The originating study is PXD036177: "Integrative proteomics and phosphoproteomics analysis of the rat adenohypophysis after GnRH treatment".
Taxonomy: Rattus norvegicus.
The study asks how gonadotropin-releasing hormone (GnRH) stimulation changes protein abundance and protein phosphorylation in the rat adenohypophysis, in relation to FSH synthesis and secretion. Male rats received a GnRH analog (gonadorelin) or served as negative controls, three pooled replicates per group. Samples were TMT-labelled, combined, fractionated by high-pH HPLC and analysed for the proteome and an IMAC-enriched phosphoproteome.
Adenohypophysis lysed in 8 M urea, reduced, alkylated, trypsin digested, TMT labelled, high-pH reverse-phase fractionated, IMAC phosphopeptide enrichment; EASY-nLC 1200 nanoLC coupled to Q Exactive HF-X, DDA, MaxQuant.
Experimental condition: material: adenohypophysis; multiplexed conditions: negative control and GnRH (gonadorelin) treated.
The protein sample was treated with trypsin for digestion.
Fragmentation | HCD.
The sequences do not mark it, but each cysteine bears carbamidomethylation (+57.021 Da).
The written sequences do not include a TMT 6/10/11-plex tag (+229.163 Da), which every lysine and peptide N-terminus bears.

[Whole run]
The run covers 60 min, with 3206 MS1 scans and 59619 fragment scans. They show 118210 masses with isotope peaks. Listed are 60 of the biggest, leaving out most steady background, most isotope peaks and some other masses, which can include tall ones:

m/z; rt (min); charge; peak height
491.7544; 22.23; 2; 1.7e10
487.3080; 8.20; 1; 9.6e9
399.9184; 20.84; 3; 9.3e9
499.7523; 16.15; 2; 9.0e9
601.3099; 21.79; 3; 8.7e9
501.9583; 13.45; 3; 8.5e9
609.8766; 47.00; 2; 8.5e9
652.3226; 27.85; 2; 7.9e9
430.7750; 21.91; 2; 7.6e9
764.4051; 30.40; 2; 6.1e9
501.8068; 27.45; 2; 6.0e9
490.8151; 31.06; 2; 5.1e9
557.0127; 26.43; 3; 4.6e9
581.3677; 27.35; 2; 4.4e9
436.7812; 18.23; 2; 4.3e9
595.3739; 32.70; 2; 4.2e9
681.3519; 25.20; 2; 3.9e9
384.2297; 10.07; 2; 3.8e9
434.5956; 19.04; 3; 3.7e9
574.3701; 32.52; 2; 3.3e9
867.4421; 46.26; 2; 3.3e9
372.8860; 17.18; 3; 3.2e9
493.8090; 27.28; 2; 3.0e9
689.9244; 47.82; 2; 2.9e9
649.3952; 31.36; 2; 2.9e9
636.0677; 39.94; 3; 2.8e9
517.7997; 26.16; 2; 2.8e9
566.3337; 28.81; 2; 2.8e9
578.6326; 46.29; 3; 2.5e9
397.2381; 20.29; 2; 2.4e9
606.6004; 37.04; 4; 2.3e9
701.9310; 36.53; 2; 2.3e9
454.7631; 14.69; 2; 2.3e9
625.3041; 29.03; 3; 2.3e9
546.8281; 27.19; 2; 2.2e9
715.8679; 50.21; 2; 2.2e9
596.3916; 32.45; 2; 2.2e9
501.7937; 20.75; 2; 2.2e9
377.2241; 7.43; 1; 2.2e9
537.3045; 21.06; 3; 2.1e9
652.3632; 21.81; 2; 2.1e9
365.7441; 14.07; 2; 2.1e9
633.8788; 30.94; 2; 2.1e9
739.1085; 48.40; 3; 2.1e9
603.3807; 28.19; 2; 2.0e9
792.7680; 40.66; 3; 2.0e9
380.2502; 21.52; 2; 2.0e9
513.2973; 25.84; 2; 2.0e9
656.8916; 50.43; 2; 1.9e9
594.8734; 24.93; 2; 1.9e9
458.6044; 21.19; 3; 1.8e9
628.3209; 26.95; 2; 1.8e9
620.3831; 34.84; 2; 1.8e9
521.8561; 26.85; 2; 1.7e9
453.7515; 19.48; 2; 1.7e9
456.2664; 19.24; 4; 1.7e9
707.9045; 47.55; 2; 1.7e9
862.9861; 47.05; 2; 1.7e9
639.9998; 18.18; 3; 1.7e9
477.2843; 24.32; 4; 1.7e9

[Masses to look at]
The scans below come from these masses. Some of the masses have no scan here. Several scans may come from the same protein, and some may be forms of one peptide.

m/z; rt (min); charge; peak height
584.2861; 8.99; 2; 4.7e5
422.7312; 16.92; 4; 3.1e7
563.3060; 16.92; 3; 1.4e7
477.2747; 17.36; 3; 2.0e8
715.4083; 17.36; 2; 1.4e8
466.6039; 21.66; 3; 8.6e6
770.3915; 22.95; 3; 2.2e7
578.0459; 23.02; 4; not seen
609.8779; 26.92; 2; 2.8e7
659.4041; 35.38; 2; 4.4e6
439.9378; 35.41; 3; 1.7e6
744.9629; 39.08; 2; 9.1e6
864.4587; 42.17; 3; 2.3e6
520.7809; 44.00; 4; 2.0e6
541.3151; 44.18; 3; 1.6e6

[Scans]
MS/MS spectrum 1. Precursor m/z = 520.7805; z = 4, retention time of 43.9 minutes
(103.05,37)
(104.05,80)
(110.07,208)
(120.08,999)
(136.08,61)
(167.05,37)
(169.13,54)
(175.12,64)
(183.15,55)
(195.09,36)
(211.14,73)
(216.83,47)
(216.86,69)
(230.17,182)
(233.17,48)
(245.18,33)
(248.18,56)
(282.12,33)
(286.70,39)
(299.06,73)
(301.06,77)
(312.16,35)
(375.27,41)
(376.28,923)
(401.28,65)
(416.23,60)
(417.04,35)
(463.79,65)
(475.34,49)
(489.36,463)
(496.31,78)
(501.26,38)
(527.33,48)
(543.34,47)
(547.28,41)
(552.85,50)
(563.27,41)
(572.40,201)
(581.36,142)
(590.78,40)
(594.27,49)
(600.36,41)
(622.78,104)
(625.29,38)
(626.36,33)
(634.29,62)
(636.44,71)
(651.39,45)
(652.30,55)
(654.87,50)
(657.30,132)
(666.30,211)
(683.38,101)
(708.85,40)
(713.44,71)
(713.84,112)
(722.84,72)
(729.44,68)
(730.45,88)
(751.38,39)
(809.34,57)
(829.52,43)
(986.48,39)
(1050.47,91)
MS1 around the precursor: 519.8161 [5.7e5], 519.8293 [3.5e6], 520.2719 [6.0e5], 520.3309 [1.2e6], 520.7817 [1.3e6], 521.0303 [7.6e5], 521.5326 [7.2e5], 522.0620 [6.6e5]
Candidate: GEMM(ox)DLQHGSLFLK (50%) or GEM(ox)MDLQHGSLFLK (45%)
Source protein: L-lactate dehydrogenase A chain (Ldha, P04642)
Marked peaks (best match): {"immonium F": 120.08, "y1": 376.28, "y2": 489.36, "b10²⁺": 666.30, "immonium H": 110.07, "tag ion": 230.17, "b10-H2O²⁺": 657.30, "b11-H2O²⁺": 713.84, "b9²⁺": 622.78, "b7": 1050.47, "immonium M": 104.05, "b11²⁺": 722.84, "b2": 416.23, "b5": 809.34, "b8²⁺": 594.27, "b3": 547.28, "b7-CH4SO": 986.48, "int HG": 195.09, "y2²⁺": 245.18, "int HGS": 282.12}

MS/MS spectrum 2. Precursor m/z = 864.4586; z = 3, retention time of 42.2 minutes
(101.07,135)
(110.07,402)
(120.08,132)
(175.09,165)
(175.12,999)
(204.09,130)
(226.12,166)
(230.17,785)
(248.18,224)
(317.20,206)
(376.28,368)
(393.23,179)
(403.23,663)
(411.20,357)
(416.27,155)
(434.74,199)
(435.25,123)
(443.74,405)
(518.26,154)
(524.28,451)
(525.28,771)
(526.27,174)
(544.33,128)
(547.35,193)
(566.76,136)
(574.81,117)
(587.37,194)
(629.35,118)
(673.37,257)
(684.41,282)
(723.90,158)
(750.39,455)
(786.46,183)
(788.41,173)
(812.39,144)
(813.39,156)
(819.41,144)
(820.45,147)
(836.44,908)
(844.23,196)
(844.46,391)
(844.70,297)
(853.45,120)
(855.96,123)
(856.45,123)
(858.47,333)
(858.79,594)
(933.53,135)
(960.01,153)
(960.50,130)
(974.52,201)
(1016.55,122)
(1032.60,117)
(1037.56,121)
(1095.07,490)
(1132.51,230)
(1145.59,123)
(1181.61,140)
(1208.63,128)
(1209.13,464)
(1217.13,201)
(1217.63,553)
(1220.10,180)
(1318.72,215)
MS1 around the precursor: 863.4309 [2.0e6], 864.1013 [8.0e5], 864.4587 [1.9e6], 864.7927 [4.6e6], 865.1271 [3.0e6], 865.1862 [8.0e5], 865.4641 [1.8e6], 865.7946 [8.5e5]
Candidate: SVQELTEENQSLKEDLDR (99%)
Source protein: IQ motif containing E (Iqce, A0ABK0M2F5)
Marked peaks: {"y1": 175.12, "tag ion": 230.17, "y3": 403.23, "precursor-NH3³⁺": 858.79, "b15²⁺": 1095.07, "b17²⁺": 1209.13, "precursor-H2O³⁺": 858.47, "b4": 673.37, "b1": 317.20, "b5": 786.46, "y11²⁺": 788.41, "y10²⁺": 723.90, "b2": 416.27, "y4": 518.26, "y14²⁺": 960.01, "immonium Q": 101.07, "b3": 544.33, "b8": 1145.59, "b7": 1016.55, "b14²⁺": 1037.56}

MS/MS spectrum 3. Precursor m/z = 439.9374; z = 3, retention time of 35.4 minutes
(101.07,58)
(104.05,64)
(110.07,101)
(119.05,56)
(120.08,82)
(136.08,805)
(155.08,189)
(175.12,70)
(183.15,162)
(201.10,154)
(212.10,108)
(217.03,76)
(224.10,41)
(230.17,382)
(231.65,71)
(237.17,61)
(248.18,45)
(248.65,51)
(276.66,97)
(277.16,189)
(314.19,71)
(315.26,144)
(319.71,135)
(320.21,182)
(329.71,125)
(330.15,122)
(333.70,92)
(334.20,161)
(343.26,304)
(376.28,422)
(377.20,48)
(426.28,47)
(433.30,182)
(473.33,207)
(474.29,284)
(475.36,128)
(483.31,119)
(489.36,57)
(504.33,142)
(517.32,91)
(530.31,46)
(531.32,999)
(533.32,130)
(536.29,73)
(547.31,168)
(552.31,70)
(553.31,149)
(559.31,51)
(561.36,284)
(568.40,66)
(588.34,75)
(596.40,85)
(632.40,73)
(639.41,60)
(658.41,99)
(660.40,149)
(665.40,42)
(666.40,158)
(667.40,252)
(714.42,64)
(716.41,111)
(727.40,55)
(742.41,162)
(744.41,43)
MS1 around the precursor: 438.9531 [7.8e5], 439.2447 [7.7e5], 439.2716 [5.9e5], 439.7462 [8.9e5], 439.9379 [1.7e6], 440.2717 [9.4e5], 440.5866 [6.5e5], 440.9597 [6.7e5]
Candidate: M(ox)IGLPGAGK (99%)
Source protein: Heterogeneous nuclear ribonucleoprotein U (Hnrnpu, Q6IMY8)
Marked peaks: {"y1": 376.28, "tag ion": 230.17, "y4": 561.36, "y2": 433.30, "b3": 547.31, "b4": 660.40, "y3": 504.33, "y5²⁺": 329.71, "b3-CH4SO": 483.31, "y5": 658.41, "b4-CH4SO": 596.40, "a4": 632.40, "immonium M": 104.05, "b1": 377.20}

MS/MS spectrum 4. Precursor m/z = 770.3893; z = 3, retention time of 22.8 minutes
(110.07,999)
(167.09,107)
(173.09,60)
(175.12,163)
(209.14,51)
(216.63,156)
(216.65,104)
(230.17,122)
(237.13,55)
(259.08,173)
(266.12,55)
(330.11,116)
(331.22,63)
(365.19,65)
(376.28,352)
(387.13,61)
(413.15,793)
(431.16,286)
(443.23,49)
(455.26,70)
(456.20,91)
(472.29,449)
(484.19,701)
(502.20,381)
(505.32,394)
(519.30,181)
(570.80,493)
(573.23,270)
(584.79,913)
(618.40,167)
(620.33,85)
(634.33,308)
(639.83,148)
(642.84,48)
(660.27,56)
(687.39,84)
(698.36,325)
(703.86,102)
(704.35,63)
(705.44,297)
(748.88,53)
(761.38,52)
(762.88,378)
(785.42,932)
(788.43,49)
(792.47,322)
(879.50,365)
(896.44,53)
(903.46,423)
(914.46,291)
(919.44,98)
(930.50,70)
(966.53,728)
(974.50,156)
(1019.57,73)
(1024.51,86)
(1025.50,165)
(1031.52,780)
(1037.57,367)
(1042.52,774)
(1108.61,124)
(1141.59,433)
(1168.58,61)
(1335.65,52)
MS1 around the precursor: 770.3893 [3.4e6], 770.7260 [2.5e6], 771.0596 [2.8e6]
Candidate: TTSPATDAGHVQEPSEPSLR (99%)
Source protein: Aminoacyl tRNA synthase complex-interacting multifunctional protein 2 (Aimp2, Q32PX2)
Marked peaks: {"immonium H": 110.07, "y7": 785.42, "b10²⁺": 584.79, "b9": 1031.52, "y9": 1042.52, "y4": 472.29, "y10": 1141.59, "b7": 903.46, "b13²⁺": 762.88, "b12²⁺": 698.36, "b11²⁺": 634.33, "y8": 914.46, "b3": 519.30, "y9-NH3": 1025.50, "y1": 175.12, "b8": 974.50, "y11²⁺": 639.83, "tag ion": 230.17, "y13²⁺": 703.86, "b16²⁺": 919.44, "y9-H2O": 1024.51, "b5": 687.39, "y4-NH3": 455.26, "int HVQ": 365.19, "b1": 331.22, "b10": 1168.58, "int AT": 173.09, "int AGH": 266.12, "int HV": 237.13, "y8-H2O": 896.44, "int HV-CO": 209.14, "b6": 788.43}

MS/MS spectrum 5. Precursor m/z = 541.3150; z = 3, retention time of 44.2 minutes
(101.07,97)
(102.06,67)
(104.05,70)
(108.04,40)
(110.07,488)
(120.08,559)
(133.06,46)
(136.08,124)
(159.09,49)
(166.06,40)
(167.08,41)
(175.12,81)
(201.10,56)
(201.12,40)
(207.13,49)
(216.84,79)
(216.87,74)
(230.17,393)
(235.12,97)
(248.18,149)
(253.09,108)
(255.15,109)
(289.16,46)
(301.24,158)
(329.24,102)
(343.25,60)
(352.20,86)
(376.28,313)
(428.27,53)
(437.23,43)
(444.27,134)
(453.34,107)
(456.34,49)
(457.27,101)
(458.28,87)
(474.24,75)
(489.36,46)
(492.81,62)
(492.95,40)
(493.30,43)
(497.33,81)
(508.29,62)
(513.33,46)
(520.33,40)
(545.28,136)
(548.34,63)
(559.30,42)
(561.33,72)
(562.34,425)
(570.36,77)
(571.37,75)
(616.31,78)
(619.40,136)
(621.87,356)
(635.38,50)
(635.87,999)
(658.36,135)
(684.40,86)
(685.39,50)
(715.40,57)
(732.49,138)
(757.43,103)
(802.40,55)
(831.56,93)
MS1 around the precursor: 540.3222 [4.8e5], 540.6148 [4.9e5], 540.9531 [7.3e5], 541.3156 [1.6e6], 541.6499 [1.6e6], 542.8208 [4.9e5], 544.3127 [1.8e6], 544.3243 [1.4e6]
Candidate: EVLADRPLFPHV (95%)
Source protein: Heterogeneous nuclear ribonucleoprotein U (Hnrnpu, Q6IMY8)
Marked peaks: {"b9²⁺": 635.87, "immonium F": 120.08, "immonium H": 110.07, "b8²⁺": 562.34, "tag ion": 230.17, "y2": 255.15, "b5": 757.43, "b6²⁺": 457.27, "b2": 458.28, "b10²⁺": 684.40, "y3": 352.20, "b3": 571.37, "immonium E": 102.06}

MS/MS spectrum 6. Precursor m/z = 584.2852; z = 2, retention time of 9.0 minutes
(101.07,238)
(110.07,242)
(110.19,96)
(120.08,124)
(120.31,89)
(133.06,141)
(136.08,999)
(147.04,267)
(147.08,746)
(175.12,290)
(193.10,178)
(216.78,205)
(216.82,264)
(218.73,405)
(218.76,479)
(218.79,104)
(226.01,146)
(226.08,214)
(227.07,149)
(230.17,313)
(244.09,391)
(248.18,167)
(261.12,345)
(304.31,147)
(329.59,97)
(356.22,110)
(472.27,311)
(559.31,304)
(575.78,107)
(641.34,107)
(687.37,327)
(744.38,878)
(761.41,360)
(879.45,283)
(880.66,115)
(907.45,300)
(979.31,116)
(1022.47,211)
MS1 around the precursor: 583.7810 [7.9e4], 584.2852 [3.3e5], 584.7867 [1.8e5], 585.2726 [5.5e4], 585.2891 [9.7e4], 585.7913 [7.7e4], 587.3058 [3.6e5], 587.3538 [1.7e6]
Candidate: NQSQGYNQ (99%)
Source protein: Heterogeneous nuclear ribonucleoprotein U (Hnrnpu, Q6IMY8)
Marked peaks: {"immonium Y": 136.08, "b5": 744.38, "y1": 147.08, "y2-NH3": 244.09, "y2": 261.12, "b4": 687.37, "tag ion": 230.17, "b2": 472.27, "b3": 559.31, "b6": 907.45, "a6": 879.45, "immonium Q": 101.07}

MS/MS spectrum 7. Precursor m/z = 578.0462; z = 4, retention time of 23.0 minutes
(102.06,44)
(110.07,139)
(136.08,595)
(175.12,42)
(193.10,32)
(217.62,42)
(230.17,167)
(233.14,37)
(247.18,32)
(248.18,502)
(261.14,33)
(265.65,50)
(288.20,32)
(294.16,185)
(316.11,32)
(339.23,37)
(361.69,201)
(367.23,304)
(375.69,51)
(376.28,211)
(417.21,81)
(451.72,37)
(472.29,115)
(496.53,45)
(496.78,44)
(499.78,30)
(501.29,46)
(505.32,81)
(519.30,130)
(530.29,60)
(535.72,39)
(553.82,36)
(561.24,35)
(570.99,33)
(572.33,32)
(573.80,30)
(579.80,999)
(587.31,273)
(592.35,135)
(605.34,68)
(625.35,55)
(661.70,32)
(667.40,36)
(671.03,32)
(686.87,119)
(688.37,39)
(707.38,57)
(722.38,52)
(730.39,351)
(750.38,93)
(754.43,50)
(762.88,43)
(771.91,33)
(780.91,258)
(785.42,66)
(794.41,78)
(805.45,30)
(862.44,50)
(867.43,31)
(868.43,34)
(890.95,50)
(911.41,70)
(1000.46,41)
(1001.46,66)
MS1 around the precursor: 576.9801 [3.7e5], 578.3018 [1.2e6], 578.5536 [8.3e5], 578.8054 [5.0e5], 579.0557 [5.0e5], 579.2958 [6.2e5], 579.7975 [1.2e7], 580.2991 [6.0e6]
The same neutral mass as scan 4, at another charge and at about the same time. Recurring here: scan 4's b3, b13²⁺, y1, y4 and y7.
Candidate: TTSPATDAGHVQEPSEPSLR (90%)
Source protein: Aminoacyl tRNA synthase complex-interacting multifunctional protein 2 (Aimp2, Q32PX2)
Marked peaks: {"tag ion": 230.17, "immonium H": 110.07, "b3": 519.30, "y4": 472.29, "y7": 785.42, "b3-H2O": 501.29, "immonium E": 102.06, "b13²⁺": 762.88, "y1": 175.12, "y6": 688.37, "y2": 288.20}

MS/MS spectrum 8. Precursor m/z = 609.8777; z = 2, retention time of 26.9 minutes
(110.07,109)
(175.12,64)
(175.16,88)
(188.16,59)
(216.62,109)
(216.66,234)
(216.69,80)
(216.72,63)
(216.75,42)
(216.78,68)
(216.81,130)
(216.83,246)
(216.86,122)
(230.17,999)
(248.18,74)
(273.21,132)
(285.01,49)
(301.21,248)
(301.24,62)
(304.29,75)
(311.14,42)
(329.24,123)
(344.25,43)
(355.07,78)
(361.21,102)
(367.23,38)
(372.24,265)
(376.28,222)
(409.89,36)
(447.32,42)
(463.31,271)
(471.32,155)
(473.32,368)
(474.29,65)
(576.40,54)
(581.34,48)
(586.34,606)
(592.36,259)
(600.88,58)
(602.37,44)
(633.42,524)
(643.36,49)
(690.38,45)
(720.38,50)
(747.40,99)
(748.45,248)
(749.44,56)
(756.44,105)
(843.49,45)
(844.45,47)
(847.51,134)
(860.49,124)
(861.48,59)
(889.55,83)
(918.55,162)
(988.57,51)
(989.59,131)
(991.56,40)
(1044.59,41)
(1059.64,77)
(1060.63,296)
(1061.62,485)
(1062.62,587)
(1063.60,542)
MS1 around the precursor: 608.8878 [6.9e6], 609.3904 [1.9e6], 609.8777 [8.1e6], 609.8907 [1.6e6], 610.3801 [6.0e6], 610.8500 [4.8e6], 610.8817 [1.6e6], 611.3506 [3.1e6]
Candidate: AAVDGLSK (99%)
Source protein: Aminoacyl tRNA synthase complex-interacting multifunctional protein 2 (Aimp2, Q32PX2)
Marked peaks: {"tag ion": 230.17, "b4": 586.34, "y4": 633.42, "y2": 463.31, "b2": 372.24, "b1": 301.21, "y5": 748.45, "y1": 376.28, "y7": 918.55, "b3": 471.32, "y6": 847.51, "a1": 273.21, "b6": 756.44, "precursor-H2O²⁺": 600.88, "y3": 576.40, "b5": 643.36, "b7": 843.49, "a2": 344.25}

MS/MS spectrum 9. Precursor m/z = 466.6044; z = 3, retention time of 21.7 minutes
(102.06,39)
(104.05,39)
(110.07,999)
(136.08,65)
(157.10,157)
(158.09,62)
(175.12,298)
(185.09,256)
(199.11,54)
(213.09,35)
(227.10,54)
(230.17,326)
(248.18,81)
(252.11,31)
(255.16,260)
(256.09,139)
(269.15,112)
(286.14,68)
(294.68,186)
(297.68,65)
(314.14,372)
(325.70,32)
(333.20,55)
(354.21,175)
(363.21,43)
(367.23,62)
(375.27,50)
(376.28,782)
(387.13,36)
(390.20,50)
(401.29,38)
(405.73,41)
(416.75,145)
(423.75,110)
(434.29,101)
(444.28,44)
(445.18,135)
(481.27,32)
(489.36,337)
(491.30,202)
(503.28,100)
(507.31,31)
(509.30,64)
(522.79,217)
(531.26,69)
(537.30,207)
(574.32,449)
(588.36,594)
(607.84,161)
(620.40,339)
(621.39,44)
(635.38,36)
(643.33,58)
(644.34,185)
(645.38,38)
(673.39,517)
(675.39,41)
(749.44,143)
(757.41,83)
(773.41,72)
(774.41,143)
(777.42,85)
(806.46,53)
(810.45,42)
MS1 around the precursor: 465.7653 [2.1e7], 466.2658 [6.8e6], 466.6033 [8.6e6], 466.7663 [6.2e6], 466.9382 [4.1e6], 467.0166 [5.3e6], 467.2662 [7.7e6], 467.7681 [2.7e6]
Candidate: CLAVHPDK (99%)
Source protein: Echinoderm microtubule-associated protein-like 4 (Eml4, A0A0G2K2Z0)
Marked peaks: {"immonium H": 110.07, "y1": 376.28, "y3": 588.36, "b4": 673.39, "b3": 574.32, "tag ion": 230.17, "int PD-CO": 185.09, "y2": 491.30, "y3²⁺": 294.68, "y4-H2O²⁺": 354.21, "b2": 503.28, "b1": 390.20, "y4²⁺": 363.21, "b5": 810.45, "b5²⁺": 405.73, "int PD": 213.09}

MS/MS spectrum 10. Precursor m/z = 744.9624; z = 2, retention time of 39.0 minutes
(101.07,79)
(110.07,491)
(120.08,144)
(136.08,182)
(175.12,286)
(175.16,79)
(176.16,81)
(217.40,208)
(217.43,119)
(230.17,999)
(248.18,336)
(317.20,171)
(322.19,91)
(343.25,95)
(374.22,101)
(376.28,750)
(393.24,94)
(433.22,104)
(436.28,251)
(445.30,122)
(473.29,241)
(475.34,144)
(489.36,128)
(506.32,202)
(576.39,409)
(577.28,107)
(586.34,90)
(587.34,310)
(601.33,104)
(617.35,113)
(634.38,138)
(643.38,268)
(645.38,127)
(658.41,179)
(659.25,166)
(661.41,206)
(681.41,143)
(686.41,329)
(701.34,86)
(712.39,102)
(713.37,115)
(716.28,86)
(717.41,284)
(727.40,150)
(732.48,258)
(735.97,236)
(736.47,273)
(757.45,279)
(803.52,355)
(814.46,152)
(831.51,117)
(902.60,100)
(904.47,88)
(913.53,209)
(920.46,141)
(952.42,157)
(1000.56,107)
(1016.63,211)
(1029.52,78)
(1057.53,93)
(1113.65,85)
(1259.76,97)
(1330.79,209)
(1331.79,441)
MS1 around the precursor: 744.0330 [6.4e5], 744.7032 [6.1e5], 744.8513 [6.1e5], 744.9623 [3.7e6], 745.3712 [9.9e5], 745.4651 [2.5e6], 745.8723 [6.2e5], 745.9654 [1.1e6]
Candidate: SGVNVAGVSLK (99%)
Source protein: L-lactate dehydrogenase A chain (Ldha, P04642)
Marked peaks: {"tag ion": 230.17, "y1": 376.28, "y3": 576.39, "y6": 803.52, "b5": 686.41, "b4": 587.34, "b6": 757.45, "precursor-H2O²⁺+i": 736.47, "y5": 732.48, "b3": 473.29, "precursor-H2O²⁺": 735.97, "y8": 1016.63, "b8": 913.53, "a5": 658.41, "b1": 317.20, "b7": 814.46, "y2": 489.36, "a3": 445.30, "b9": 1000.56, "b2": 374.22, "y7": 902.60, "b10": 1113.65}

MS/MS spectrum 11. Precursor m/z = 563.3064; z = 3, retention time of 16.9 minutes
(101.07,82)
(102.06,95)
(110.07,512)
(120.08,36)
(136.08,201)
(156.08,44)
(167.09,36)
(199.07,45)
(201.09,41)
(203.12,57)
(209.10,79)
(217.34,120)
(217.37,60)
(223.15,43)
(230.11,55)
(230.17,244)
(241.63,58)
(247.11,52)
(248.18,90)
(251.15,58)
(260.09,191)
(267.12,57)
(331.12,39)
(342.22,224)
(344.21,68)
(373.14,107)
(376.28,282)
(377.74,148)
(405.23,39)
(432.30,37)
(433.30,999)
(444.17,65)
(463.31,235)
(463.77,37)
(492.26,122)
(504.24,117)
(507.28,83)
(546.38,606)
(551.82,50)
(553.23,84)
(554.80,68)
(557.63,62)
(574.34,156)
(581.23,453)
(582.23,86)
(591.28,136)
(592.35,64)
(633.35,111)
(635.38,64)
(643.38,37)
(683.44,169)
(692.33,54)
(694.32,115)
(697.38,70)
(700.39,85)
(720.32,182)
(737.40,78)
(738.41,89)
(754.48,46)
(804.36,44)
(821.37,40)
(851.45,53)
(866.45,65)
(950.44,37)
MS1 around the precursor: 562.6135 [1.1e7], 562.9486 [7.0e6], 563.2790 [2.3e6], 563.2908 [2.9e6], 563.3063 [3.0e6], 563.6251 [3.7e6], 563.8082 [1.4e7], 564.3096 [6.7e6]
Candidate: HYLGHTDCVK (98%)
Source protein: Echinoderm microtubule-associated protein-like 4 (Eml4, A0A0G2K2Z0)
Marked peaks: {"immonium H": 110.07, "y1": 376.28, "tag ion": 230.17, "immonium Y": 136.08, "b4": 700.39, "y3": 635.38, "precursor-NH3³⁺": 557.63, "y5": 851.45, "b3": 643.38}

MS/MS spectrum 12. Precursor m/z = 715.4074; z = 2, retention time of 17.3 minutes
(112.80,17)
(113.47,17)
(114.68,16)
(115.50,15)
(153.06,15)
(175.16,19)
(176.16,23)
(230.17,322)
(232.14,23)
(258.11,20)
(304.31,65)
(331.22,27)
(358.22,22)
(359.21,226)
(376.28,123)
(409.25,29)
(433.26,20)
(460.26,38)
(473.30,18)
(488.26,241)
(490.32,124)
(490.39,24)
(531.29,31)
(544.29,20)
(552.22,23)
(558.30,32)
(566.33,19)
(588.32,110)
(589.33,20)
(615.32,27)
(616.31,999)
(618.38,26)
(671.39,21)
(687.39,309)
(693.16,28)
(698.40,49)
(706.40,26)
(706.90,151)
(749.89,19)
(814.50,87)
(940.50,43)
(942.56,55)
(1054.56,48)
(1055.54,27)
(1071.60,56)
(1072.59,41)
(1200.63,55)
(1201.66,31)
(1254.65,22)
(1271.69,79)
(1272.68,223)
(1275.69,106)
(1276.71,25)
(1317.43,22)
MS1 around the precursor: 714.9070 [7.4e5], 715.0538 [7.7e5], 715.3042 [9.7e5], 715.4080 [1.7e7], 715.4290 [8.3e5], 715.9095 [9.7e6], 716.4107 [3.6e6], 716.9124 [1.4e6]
Candidate: EEQVPQNK (99%)
Source protein: L-lactate dehydrogenase A chain (Ldha, P04642)
Marked peaks: {"b3": 616.31, "tag ion": 230.17, "b2": 488.26, "b1": 359.21, "precursor-NH3²⁺": 706.90, "y2": 490.32, "y1": 376.28, "a3": 588.32, "y5": 814.50, "y7": 1071.60, "y6": 942.56, "y4-NH3": 698.40, "b7": 1054.56, "b6": 940.50, "a2": 460.26, "a1": 331.22, "precursor-H2O²⁺": 706.40, "y3": 618.38, "y4²⁺": 358.22, "int EQ": 258.11, "y2-NH3": 473.30}

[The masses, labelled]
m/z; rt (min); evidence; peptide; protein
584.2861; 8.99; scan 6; NQSQGYNQ; Hnrnpu
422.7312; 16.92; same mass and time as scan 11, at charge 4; HYLGHTDCVK; Eml4
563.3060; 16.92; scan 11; HYLGHTDCVK; Eml4
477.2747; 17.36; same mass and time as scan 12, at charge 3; EEQVPQNK; Ldha
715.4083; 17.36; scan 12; EEQVPQNK; Ldha
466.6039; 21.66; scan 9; CLAVHPDK; Eml4
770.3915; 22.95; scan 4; TTSPATDAGHVQEPSEPSLR; Aimp2
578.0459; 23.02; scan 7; TTSPATDAGHVQEPSEPSLR; Aimp2
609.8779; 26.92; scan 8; AAVDGLSK; Aimp2
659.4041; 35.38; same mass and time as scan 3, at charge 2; M(ox)IGLPGAGK; Hnrnpu
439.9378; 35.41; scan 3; M(ox)IGLPGAGK; Hnrnpu
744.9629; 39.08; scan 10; SGVNVAGVSLK; Ldha
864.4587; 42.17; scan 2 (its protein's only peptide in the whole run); SVQELTEENQSLKEDLDR; Iqce (rests on one peptide)
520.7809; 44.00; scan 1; GEMM(ox)DLQHGSLFLK (site uncertain); Ldha
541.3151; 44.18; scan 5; EVLADRPLFPHV; Hnrnpu

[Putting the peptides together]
- Scans 1, 10 and 12: 3 peptides of L-lactate dehydrogenase A chain (Ldha, P04642). These scans cover residues 15-22, 60-73 and 202-212 of its 332 residues.
- Scans 3, 5 and 6: 3 peptides of Heterogeneous nuclear ribonucleoprotein U (Hnrnpu, Q6IMY8). These scans cover residues 411-422, 476-484 and 770-777 of its 798 residues.
- Scans 4, 7 and 8: 2 peptides of Aminoacyl tRNA synthase complex-interacting multifunctional protein 2 (Aimp2, Q32PX2). These scans cover residues 34-53 and 71-78 of its 320 residues.
- Scans 9 and 11: 2 peptides of Echinoderm microtubule-associated protein-like 4 (Eml4, A0A0G2K2Z0). These scans cover residues 315-332 of its 979 residues.